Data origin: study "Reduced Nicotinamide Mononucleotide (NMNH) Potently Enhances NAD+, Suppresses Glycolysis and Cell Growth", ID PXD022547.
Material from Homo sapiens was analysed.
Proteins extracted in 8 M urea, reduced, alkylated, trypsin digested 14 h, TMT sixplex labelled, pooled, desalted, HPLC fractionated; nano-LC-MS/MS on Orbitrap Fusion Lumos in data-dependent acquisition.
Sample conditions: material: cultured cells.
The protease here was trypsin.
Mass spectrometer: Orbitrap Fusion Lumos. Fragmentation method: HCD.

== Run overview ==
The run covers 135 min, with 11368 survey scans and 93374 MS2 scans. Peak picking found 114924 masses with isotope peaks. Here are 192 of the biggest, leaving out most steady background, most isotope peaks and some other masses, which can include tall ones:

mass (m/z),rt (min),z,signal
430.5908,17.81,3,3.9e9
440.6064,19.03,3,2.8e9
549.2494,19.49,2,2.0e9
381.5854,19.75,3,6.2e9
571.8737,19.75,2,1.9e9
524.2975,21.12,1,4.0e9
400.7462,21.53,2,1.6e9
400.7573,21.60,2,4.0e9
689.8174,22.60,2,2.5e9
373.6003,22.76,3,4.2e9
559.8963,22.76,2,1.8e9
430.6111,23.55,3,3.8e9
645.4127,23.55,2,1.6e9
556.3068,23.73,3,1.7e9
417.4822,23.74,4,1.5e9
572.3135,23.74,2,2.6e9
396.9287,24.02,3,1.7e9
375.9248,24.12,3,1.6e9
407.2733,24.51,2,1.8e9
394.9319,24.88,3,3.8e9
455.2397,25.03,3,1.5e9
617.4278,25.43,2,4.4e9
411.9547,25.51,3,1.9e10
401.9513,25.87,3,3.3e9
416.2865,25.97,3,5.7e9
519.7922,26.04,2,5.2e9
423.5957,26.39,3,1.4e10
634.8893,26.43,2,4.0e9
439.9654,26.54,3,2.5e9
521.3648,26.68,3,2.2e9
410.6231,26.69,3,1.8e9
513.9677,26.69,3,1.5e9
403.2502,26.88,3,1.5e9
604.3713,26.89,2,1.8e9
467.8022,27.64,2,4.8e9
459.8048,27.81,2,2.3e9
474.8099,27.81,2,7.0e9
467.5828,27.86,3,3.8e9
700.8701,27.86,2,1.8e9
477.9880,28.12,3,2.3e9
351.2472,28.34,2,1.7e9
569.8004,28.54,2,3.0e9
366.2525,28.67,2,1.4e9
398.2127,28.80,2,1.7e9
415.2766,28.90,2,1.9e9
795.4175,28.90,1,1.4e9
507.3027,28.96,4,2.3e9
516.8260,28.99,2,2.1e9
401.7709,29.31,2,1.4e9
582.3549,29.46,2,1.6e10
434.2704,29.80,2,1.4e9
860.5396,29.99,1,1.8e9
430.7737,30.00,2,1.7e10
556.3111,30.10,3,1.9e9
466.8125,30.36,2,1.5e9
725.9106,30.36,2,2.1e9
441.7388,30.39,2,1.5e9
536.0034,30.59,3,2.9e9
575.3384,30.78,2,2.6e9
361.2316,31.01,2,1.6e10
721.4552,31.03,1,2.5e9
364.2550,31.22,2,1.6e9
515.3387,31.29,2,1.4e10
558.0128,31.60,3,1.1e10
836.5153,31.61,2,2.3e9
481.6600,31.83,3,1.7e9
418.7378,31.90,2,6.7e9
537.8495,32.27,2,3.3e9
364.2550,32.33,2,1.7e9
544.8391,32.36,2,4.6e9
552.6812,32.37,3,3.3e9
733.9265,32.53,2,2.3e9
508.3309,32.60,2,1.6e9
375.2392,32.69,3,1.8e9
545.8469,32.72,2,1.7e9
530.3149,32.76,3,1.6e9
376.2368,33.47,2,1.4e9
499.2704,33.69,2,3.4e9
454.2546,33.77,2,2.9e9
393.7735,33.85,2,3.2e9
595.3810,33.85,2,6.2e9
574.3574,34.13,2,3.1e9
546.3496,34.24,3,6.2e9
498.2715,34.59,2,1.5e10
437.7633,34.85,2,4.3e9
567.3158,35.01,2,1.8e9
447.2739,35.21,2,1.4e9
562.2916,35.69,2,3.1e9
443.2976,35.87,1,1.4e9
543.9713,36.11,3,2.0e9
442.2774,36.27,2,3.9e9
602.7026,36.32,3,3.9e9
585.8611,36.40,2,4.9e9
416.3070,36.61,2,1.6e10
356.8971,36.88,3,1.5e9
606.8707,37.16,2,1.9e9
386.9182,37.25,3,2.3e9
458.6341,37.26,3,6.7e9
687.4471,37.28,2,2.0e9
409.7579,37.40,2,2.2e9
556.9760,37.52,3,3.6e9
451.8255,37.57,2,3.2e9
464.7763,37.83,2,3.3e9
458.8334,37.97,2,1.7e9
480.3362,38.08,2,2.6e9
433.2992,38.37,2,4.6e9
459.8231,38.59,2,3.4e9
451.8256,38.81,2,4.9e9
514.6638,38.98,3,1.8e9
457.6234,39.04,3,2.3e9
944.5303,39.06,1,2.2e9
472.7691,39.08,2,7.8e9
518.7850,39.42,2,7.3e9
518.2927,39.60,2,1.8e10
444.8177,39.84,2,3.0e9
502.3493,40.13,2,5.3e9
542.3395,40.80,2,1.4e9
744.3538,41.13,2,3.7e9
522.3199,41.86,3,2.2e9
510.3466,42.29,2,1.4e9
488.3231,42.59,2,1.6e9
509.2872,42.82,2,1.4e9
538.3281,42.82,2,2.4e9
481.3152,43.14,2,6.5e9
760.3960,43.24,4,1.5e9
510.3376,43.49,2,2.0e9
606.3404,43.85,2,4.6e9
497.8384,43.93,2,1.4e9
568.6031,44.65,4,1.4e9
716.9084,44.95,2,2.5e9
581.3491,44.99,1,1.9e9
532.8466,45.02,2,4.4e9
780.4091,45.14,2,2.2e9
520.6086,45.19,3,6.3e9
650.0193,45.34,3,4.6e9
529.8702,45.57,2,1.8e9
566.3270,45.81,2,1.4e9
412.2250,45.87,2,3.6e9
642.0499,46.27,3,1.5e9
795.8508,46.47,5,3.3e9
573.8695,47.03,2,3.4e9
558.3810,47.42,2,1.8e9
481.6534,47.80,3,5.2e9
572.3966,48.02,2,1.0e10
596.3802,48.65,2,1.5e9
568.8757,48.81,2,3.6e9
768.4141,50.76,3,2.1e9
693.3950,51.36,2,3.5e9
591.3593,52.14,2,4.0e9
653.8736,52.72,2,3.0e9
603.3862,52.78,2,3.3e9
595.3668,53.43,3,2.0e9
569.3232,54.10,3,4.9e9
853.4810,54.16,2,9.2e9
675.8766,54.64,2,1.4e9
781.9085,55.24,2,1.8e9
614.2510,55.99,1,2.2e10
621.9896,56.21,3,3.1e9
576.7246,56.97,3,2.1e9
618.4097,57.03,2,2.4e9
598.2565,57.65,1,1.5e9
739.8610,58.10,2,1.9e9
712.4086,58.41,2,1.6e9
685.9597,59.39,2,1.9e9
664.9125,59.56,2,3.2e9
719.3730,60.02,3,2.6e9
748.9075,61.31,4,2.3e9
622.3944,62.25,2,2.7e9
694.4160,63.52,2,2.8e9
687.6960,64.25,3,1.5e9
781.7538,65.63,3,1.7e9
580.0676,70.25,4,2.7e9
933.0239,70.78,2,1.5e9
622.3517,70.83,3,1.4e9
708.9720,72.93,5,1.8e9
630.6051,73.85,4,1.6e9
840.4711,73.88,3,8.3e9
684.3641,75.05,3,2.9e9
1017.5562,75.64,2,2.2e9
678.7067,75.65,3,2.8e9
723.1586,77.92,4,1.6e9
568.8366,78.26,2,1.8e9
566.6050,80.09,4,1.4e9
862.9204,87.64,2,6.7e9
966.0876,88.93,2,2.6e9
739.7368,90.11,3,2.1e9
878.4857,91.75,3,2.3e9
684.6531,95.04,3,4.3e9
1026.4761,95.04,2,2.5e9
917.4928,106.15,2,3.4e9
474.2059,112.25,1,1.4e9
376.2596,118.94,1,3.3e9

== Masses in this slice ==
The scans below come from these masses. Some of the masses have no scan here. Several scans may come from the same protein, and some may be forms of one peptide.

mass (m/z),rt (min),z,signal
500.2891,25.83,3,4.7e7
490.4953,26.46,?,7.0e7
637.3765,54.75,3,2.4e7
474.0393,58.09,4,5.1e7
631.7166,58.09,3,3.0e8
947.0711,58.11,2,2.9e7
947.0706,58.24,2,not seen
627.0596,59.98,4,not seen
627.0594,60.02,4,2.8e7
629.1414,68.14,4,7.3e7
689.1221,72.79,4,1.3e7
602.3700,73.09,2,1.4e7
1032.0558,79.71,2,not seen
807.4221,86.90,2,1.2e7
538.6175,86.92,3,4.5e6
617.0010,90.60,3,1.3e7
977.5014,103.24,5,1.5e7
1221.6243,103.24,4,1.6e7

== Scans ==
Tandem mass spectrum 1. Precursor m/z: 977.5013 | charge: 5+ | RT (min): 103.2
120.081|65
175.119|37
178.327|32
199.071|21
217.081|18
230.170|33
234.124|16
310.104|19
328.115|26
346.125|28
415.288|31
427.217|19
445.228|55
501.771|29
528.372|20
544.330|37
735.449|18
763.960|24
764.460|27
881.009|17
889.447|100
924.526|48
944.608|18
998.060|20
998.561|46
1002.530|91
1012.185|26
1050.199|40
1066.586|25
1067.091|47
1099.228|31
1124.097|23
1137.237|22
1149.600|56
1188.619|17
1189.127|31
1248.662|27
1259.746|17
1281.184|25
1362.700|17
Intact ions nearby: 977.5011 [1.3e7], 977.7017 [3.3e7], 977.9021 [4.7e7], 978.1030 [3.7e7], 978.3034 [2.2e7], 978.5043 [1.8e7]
Fragment matches: 120.081 F immonium | 175.119 y1 | 199.071 b2-H2O | 217.081 b2 | 230.170 cleaved tag | 328.115 b3-H2O | 346.125 b3 | 415.288 internal GK[+229.1629] | 427.217 internal PISE | 445.228 b6^2 | 501.771 b7^2 | 528.372 internal GK[+229.1629]L | 544.330 internal EGK[+229.1629] | 735.449 y11^2 | 763.960 y12^2 | 764.460 y12^2 M+1 | 881.009 y14^2 | 889.447 b6 | 924.526 y15^2 | 944.608 y6 | 998.060 y16^2 | 998.561 y16^2 M+1 | 1002.530 b7 | 1066.586 y17^2 | 1067.091 y17^2 M+1 | 1124.097 y18^2 | 1149.600 b8 | 1188.619 y19^2 | 1189.127 y19^2 M+1 | 1248.662 b9 | 1259.746 y9 | 1362.700 b11
Interpretation: [+42.0106]-SSEEGK[+229.1629]LFVGGLNFNTDEQALEDHFSSFGPISEVVVVK[+229.1629]DR, good, 90%
Source protein: RNA-binding protein 3 (RBM3, P98179)

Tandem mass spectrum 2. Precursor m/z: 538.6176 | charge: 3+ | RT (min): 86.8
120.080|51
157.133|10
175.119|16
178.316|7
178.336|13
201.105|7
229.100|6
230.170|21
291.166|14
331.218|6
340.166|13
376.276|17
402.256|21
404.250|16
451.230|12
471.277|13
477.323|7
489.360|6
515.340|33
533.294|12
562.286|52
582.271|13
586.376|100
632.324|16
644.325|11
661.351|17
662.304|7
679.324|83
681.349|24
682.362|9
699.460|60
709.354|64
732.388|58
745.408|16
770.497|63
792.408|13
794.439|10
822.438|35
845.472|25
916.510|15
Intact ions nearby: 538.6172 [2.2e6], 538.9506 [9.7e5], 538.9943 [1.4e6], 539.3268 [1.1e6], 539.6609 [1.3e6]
Fragment matches: 120.080 F immonium | 175.119 y1 | 230.170 cleaved tag | 331.218 b1 | 340.166 y5^2 | 402.256 b2 | 451.230 y3 | 562.286 b3 | 582.271 y4 | 679.324 y5 | 709.354 b4 | 792.408 y6 | 794.439 a5 | 822.438 b5
Interpretation: [+229.1629]-TAC[+57.0215]FLLPMFER, firm, 99%
Source protein: ATP-dependent RNA helicase DDX54 (DDX54, Q8TDD1)

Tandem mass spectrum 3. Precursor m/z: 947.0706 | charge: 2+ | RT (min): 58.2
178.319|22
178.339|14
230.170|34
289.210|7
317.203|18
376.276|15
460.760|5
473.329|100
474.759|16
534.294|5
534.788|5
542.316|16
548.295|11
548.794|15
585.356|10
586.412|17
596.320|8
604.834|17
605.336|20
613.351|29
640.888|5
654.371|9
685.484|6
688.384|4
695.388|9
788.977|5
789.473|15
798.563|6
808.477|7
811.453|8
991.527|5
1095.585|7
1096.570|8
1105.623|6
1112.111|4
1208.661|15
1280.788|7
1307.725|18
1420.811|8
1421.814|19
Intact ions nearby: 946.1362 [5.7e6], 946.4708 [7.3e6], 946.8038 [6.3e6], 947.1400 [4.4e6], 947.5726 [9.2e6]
Fragment matches: 230.170 cleaved tag | 289.210 a1 | 317.203 b1 | 376.276 y1 | 473.329 y2 | 474.759 b7^2 | 542.316 b3 | 548.295 b8^2 | 548.794 b8^2 M+1 | 585.356 a4 | 586.412 y3 | 596.320 b4-NH3 | 604.834 b9^2 | 605.336 b9^2 M+1 | 613.351 b4 | 654.371 b10^2 | 685.484 y4 | 695.388 internal PTHFLV | 788.977 y12^2 | 798.563 y5 | 811.453 b6 | 1095.585 b8 | 1208.661 b9 | 1280.788 y9 | 1307.725 b10 | 1420.811 b11
Interpretation: [+229.1629]-SPQAPTHFLVIPK[+229.1629], firm, 99%
Source protein: Adenosine 5'-monophosphoramidase HINT1 (HINT1, P49773)

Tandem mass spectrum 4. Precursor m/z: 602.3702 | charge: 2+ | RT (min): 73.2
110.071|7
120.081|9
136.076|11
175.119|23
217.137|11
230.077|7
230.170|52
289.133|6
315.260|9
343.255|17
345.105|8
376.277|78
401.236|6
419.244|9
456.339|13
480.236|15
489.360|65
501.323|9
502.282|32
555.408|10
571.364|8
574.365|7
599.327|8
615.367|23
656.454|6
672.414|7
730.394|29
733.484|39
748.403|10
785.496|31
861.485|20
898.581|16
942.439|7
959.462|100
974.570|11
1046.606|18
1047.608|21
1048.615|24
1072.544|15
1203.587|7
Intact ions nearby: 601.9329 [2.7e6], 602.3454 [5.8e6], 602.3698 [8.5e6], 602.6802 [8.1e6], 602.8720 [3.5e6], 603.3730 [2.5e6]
Fragment matches: 175.119 y1 | 230.170 cleaved tag | 289.133 y2-NH3 | 315.260 a1 | 343.255 b1 | 401.236 y3-H2O | 419.244 y3 | 456.339 b2 | 555.408 b3 | 656.454 b4 | 730.394 y6-H2O | 748.403 y6 | 785.496 b5 | 861.485 y7 | 898.581 b6
Interpretation: [+229.1629]-LLVTELMR, firm, 99%
Source protein: HAUS augmin-like complex subunit 4 (HAUS4, Q9H6D7)

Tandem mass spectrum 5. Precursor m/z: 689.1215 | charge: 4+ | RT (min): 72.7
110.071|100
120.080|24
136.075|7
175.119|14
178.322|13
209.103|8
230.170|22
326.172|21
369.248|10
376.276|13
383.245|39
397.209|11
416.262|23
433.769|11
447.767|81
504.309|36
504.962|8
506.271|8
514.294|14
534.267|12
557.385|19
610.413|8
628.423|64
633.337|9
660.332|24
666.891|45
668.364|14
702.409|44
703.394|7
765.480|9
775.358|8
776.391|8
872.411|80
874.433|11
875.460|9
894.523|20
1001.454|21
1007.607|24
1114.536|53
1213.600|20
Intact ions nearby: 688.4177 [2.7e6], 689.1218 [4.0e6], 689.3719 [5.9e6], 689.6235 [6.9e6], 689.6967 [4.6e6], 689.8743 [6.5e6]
Fragment matches: 110.071 H immonium | 175.119 y1 | 209.103 internal AH | 230.170 cleaved tag | 326.172 internal PLD | 383.245 b5^2 | 397.209 internal PLDA | 416.262 y3 | 447.767 b6^2 | 504.309 b7^2 | 514.294 b12^3 | 534.267 internal PLDAH | 557.385 b3 | 610.413 b4-H2O | 628.423 b4 | 633.337 internal PLDAHV | 660.332 y5 | 666.891 b10^2 | 702.409 b11^2 | 765.480 b5 | 775.358 y6 | 872.411 y7 | 894.523 b6 | 1001.454 y8 | 1007.607 b7 | 1114.536 y9 | 1213.600 y10
Interpretation: [+229.1629]-LLTAHELPLDAHVLEPDEDLQR, firm, 99%
Source protein: Splicing factor Cactin (CACTIN, Q8WUQ7)

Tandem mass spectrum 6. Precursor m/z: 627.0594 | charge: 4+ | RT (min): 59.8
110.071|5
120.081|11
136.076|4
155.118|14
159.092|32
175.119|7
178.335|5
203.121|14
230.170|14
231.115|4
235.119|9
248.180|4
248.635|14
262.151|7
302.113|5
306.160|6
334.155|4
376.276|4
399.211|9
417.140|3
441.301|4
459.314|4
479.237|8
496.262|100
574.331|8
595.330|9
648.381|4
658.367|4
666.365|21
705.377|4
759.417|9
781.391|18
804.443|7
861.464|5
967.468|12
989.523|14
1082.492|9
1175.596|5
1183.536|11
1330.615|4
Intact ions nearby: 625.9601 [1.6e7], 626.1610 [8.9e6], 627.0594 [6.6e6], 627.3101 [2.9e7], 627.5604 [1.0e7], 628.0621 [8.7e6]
Fragment matches: 110.071 H immonium | 120.081 F immonium | 159.092 W immonium | 175.119 y1 | 203.121 a2 | 230.170 cleaved tag | 231.115 b2 | 235.119 internal PH | 248.635 y4^2 | 262.151 y2 | 302.113 internal DW | 306.160 internal WF-CO | 334.155 internal WF | 399.211 y3 | 417.140 internal DWD | 441.301 internal TK[+229.1629]-H2O | 459.314 internal TK[+229.1629] | 479.237 y4-NH3 | 496.262 y4 | 595.330 y5 | 658.367 internal K[+229.1629]DGQ | 666.365 y6 | 705.377 internal MTK[+229.1629]D | 781.391 y7 | 804.443 b5 | 861.464 b6 | 967.468 y8 | 989.523 b7 | 1082.492 y9 | 1175.596 b8 | 1183.536 y10 | 1330.615 y11
Interpretation: VMTK[+229.1629]DGQWFTDWDAVPHSR, firm, 99%
Source protein: RNA cytosine C(5)-methyltransferase NSUN2 (NSUN2, Q08J23)

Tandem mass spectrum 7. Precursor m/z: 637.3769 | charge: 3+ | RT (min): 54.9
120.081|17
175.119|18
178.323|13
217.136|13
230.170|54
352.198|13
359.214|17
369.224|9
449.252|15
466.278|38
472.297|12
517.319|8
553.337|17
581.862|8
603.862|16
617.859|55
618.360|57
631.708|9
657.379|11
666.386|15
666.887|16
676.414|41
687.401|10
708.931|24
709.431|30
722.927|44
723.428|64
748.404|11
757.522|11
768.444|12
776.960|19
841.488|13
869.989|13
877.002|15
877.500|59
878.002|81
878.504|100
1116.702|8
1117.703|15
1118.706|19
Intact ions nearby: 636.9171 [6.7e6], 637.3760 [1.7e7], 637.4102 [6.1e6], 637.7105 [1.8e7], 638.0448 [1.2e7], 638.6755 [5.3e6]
Fragment matches: 120.081 F immonium | 175.119 y1 | 230.170 cleaved tag | 352.198 y3-NH3 | 359.214 b1 | 369.224 y3 | 449.252 y4-NH3 | 466.278 y4 | 472.297 b2 | 553.337 b5^2 | 581.862 y8^2 | 617.859 b6^2 | 618.360 b6^2 M+1 | 657.379 b7-H2O^2 | 666.386 b7^2 | 666.887 b7^2 M+1 | 676.414 y6 | 722.927 b8^2 | 723.428 b8^2 M+1 | 748.404 b4
Interpretation: [+229.1629]-ELFEK[+229.1629]EPLPPPR, firm, 99%
Source protein: Pre-mRNA-splicing factor ISY1 homolog (ISY1, Q9ULR0)

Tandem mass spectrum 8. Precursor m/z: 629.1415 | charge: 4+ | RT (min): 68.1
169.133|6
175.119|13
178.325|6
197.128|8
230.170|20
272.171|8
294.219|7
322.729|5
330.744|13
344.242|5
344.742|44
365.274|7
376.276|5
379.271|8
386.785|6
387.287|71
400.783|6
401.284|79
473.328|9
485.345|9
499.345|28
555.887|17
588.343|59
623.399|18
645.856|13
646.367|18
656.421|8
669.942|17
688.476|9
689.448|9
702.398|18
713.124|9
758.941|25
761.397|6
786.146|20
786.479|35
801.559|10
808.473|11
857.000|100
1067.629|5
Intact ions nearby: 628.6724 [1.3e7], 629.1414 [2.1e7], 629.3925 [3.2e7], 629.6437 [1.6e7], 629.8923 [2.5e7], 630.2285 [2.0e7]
Fragment matches: 169.133 internal PV-CO | 175.119 y1 | 197.128 internal PV | 230.170 cleaved tag | 294.219 b1^2 | 344.742 b2^2 | 401.284 b3^2 | 499.345 b5^2 | 555.887 b6^2 | 588.343 y9^2 | 623.399 b11^3 | 645.856 y10^2 | 646.367 y6 | 656.421 b12^3 | 669.942 b8^2 | 688.476 b2 | 689.448 b13^3 | 702.398 y11^2 | 713.124 b14^3 | 758.941 y12^2 | 761.397 y7 | 801.559 b3 | 808.473 y13^2 | 857.000 y14^2
Interpretation: [+229.1629]-K[+229.1629]TIPVILDGK[+229.1629]DVVAMAR, firm, 99%
Source protein: ATP-dependent RNA helicase DDX54 (DDX54, Q8TDD1)

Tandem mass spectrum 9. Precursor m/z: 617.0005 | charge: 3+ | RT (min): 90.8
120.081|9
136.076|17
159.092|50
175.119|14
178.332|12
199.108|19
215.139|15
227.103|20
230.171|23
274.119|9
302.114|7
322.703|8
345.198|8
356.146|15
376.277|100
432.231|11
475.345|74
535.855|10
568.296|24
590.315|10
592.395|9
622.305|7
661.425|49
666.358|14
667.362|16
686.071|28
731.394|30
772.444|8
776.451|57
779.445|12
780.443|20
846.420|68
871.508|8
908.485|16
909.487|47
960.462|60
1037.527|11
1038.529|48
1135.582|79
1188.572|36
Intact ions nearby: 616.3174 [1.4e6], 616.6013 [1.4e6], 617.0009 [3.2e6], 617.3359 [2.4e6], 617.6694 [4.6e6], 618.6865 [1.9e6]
Fragment matches: 159.092 W immonium | 230.171 cleaved tag | 274.119 internal SW | 302.114 internal DW | 322.703 y3-NH3^2 | 345.198 b1 | 376.277 y1 | 432.231 b2 | 475.345 y2 | 590.315 a3 | 661.425 y3 | 731.394 b4 | 776.451 y4 | 846.420 b5 | 960.462 b6 | 1188.572 b8
Interpretation: [+229.1629]-DSWLDNIDWVK[+229.1629], firm, 99%
Source protein: CD2 antigen cytoplasmic tail-binding protein 2 (CD2BP2, O95400)

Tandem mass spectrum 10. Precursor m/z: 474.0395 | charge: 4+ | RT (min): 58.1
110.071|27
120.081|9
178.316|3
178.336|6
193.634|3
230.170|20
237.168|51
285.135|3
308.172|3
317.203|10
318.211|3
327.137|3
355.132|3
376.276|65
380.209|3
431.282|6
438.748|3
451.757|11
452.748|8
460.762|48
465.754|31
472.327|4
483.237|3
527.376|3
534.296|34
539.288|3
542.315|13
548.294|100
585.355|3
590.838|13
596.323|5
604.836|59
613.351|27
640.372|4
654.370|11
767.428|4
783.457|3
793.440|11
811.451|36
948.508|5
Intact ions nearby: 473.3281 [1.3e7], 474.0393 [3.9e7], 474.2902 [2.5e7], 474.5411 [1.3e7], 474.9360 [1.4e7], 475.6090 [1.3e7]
The same neutral mass as scan 3, in a different charge state and at about the same time. Recurring here: that scan's b1, b3, b4, b6, b8^2, b9^2, b10^2 and y1.
Fragment matches: 110.071 H immonium | 120.081 F immonium | 230.170 cleaved tag | 237.168 y2^2 | 285.135 internal HF | 317.203 b1 | 376.276 y1 | 465.754 b7-H2O^2 | 483.237 internal PTHF | 539.288 b8-H2O^2 | 542.315 b3 | 548.294 b8^2 | 585.355 a4 | 596.323 b4-NH3 | 604.836 b9^2 | 613.351 b4 | 654.370 b10^2 | 783.457 a6 | 793.440 b6-H2O | 811.451 b6 | 948.508 b7
Interpretation: [+229.1629]-SPQAPTHFLVIPK[+229.1629], firm, 99%
Source protein: Adenosine 5'-monophosphoramidase HINT1 (HINT1, P49773)

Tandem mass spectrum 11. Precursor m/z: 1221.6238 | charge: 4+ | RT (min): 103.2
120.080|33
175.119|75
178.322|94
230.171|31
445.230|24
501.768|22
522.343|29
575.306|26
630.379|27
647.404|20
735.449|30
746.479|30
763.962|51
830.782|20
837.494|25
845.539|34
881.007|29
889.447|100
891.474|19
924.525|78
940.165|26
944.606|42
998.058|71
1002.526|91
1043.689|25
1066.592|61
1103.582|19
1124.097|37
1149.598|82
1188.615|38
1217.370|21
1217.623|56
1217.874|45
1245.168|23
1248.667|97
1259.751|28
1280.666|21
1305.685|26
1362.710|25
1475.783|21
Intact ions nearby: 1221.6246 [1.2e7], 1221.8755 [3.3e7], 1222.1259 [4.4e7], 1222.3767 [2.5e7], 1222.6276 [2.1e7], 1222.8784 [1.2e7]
The same neutral mass as scan 1, at another charge and at about the same time. The peaks in common include that scan's y11^2, y12^2, y14^2, y15^2, y16^2, y17^2, y18^2 and y19^2.
Fragment matches: 120.080 F immonium | 175.119 y1 | 230.171 cleaved tag | 445.230 b6^2 | 501.768 b7^2 | 522.343 y7^2 | 575.306 b8^2 | 630.379 y9^2 | 647.404 y3 | 735.449 y11^2 | 746.479 y4 | 763.962 y12^2 | 837.494 y13^2 | 845.539 y5 | 881.007 y14^2 | 889.447 b6 | 924.525 y15^2 | 944.606 y6 | 998.058 y16^2 | 1002.526 b7 | 1043.689 y7 | 1066.592 y17^2 | 1124.097 y18^2 | 1149.598 b8 | 1188.615 y19^2 | 1217.370 precursor-NH3^4 | 1217.623 precursor-NH3^4 M+1 | 1217.874 precursor-NH3^4 M+2 | 1245.168 y20^2 | 1248.667 b9 | 1259.751 y9 | 1280.666 y21^2 | 1305.685 b10 | 1362.710 b11 | 1475.783 b12
Interpretation: [+42.0106]-SSEEGK[+229.1629]LFVGGLNFNTDEQALEDHFSSFGPISEVVVVK[+229.1629]DR, firm, 99%
Source protein: RNA-binding protein 3 (RBM3, P98179)

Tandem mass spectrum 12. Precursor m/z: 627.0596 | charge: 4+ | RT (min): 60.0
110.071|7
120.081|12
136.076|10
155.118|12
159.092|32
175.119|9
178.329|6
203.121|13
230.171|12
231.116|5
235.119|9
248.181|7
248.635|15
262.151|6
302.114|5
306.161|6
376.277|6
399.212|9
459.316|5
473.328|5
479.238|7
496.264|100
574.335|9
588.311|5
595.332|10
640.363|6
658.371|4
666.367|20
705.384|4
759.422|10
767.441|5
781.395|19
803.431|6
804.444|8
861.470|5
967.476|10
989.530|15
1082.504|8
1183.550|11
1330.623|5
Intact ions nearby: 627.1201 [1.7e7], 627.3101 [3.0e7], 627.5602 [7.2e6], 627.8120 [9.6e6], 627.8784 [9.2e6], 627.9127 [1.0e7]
Same precursor as scan 6 and at about the same time. The peaks in common include that scan's y4^2, y5, y6, y7, y8, y9, y10 and y11.
Fragment matches: 110.071 H immonium | 120.081 F immonium | 159.092 W immonium | 175.119 y1 | 203.121 a2 | 230.171 cleaved tag | 231.116 b2 | 235.119 internal PH | 248.635 y4^2 | 262.151 y2 | 302.114 internal DW | 399.212 y3 | 459.316 internal TK[+229.1629] | 479.238 y4-NH3 | 496.264 y4 | 588.311 b8^2 | 595.332 y5 | 658.371 internal K[+229.1629]DGQ | 666.367 y6 | 705.384 internal MTK[+229.1629]D | 781.395 y7 | 804.444 b5 | 861.470 b6 | 967.476 y8 | 989.530 b7 | 1082.504 y9 | 1183.550 y10 | 1330.623 y11
Interpretation: VMTK[+229.1629]DGQWFTDWDAVPHSR, firm, 99%
Source protein: RNA cytosine C(5)-methyltransferase NSUN2 (NSUN2, Q08J23)

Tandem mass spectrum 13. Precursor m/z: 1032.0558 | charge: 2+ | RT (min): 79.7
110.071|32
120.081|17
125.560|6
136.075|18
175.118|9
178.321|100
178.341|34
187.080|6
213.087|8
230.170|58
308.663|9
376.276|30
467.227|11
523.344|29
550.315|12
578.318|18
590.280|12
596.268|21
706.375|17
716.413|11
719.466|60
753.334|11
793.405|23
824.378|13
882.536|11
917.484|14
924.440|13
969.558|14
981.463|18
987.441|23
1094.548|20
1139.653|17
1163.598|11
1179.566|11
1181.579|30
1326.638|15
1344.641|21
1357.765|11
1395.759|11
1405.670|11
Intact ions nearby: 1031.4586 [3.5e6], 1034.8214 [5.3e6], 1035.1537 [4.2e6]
Fragment matches: 120.081 F immonium | 136.075 Y immonium | 230.170 cleaved tag | 376.276 y1 | 523.344 y2 | 550.315 a4 | 578.318 b4 | 706.375 b5 | 719.466 y4 | 793.405 b6 | 882.536 y5 | 924.440 b7 | 969.558 y6 | 981.463 b8 | 1094.548 b9 | 1139.653 y8 | 1181.579 b10 | 1326.638 b11-H2O | 1344.641 b11
Interpretation: [+229.1629]-SGGFQSMGLSYPVFK[+229.1629], firm, 99%
Source protein: ATP-dependent RNA helicase DDX54 (DDX54, Q8TDD1)

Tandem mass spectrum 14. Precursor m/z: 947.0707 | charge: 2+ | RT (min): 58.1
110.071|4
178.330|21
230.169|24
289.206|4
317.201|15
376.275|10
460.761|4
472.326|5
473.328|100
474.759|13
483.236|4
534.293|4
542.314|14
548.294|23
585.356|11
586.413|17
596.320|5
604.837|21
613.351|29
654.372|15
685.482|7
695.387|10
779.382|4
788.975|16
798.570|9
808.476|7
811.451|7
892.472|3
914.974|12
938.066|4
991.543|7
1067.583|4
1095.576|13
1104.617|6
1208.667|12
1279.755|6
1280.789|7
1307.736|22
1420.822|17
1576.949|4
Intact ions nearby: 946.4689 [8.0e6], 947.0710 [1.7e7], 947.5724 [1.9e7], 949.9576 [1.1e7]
The same precursor as scan 3 and at about the same time. Shared peaks include that scan's b11, y1, y2, y3, y4, y5, y9 and y12^2.
Fragment matches: 110.071 H immonium | 230.169 cleaved tag | 289.206 a1 | 317.201 b1 | 376.275 y1 | 473.328 y2 | 474.759 b7^2 | 483.236 internal PTHF | 542.314 b3 | 548.294 b8^2 | 585.356 a4 | 586.413 y3 | 596.320 b4-NH3 | 604.837 b9^2 | 613.351 b4 | 654.372 b10^2 | 685.482 y4 | 695.387 internal PTHFLV | 788.975 y12^2 | 798.570 y5 | 811.451 b6 | 938.066 precursor-H2O^2 | 1067.583 a8 | 1095.576 b8 | 1208.667 b9 | 1280.789 y9 | 1307.736 b10 | 1420.822 b11 | 1576.949 y12
Interpretation: [+229.1629]-SPQAPTHFLVIPK[+229.1629], firm, 99%
Source protein: Adenosine 5'-monophosphoramidase HINT1 (HINT1, P49773)

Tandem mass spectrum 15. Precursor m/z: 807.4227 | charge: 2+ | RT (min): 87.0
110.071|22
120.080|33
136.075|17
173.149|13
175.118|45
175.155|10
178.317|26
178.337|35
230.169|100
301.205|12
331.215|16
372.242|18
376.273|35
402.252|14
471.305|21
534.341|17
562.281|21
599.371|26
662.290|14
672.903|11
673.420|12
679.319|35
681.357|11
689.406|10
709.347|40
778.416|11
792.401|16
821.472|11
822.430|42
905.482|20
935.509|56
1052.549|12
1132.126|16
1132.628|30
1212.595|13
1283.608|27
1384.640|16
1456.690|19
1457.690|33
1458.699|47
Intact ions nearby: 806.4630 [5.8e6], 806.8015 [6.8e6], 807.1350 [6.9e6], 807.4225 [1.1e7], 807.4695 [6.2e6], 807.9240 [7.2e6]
The same neutral mass as scan 2, in a different charge state and at about the same time. The peaks in common include scan 2's b1, b2, b3, b4, b5, y1, y5 and y6.
Fragment matches: 120.080 F immonium | 175.118 y1 | 230.169 cleaved tag | 331.215 b1 | 402.252 b2 | 562.281 b3 | 662.290 y5-NH3 | 679.319 y5 | 681.357 a4 | 709.347 b4 | 792.401 y6 | 822.430 b5 | 905.482 y7 | 935.509 b6 | 1052.549 y8 | 1212.595 y9 | 1283.608 y10
Interpretation: [+229.1629]-TAC[+57.0215]FLLPMFER, firm, 99%
Source protein: ATP-dependent RNA helicase DDX54 (DDX54, Q8TDD1)

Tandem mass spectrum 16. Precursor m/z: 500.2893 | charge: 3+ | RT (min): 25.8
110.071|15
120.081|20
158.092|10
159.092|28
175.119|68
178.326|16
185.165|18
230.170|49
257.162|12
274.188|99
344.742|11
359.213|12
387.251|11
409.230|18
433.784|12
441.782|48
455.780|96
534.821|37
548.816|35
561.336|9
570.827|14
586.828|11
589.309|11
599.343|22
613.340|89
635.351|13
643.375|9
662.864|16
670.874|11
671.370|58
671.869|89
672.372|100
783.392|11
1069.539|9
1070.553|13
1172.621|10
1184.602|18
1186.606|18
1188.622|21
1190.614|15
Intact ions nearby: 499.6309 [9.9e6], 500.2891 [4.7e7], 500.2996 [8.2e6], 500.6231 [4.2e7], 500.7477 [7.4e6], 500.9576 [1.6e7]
Fragment matches: 110.071 H immonium | 158.092 y1-NH3 | 159.092 W immonium | 175.119 y1 | 230.170 cleaved tag | 257.162 y2-NH3 | 274.188 y2 | 359.213 b1 | 387.251 b3^2 | 455.780 b4^2 | 548.816 b5^2 | 570.827 y7^2 | 589.309 y4 | 613.340 b6^2 | 783.392 y6
Interpretation: [+229.1629]-EK[+229.1629]GHWEVR, firm, 99%
Source protein: Pre-mRNA-splicing factor ISY1 homolog (ISY1, Q9ULR0)

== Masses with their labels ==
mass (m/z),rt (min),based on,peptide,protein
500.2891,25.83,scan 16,[+229.1629]-EK[+229.1629]GHWEVR,ISY1
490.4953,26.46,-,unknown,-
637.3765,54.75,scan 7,[+229.1629]-ELFEK[+229.1629]EPLPPPR,ISY1
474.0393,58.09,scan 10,[+229.1629]-SPQAPTHFLVIPK[+229.1629],HINT1
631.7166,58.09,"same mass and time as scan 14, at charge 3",[+229.1629]-SPQAPTHFLVIPK[+229.1629],HINT1
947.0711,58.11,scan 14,[+229.1629]-SPQAPTHFLVIPK[+229.1629],HINT1
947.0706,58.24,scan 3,[+229.1629]-SPQAPTHFLVIPK[+229.1629],HINT1
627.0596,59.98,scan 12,VMTK[+229.1629]DGQWFTDWDAVPHSR,NSUN2
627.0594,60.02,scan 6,VMTK[+229.1629]DGQWFTDWDAVPHSR,NSUN2
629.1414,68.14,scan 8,[+229.1629]-K[+229.1629]TIPVILDGK[+229.1629]DVVAMAR,DDX54
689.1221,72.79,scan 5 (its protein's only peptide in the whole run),[+229.1629]-LLTAHELPLDAHVLEPDEDLQR,CACTIN (rests on one peptide)
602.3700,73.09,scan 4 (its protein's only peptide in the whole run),[+229.1629]-LLVTELMR,HAUS4 (rests on one peptide)
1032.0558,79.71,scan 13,[+229.1629]-SGGFQSMGLSYPVFK[+229.1629],DDX54
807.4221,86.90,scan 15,[+229.1629]-TAC[+57.0215]FLLPMFER,DDX54
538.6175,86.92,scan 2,[+229.1629]-TAC[+57.0215]FLLPMFER,DDX54
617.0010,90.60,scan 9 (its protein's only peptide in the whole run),[+229.1629]-DSWLDNIDWVK[+229.1629],CD2BP2 (rests on one peptide)
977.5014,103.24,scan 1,[+42.0106]-SSEEGK[+229.1629]LFVGGLNFNTDEQALEDHFSSFGPISEVVVVK[+229.1629]DR,RBM3
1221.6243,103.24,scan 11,[+42.0106]-SSEEGK[+229.1629]LFVGGLNFNTDEQALEDHFSSFGPISEVVVVK[+229.1629]DR,RBM3

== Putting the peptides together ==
- Scans 2, 8, 13 and 15: 3 peptides of ATP-dependent RNA helicase DDX54 (DDX54, Q8TDD1). These scans cover residues 95-109, 125-141 and 147-157 of its 881 residues.
- Scans 7 and 16: 2 peptides of Pre-mRNA-splicing factor ISY1 homolog (ISY1, Q9ULR0). These scans cover residues 83-90 and 134-145 of its 285 residues.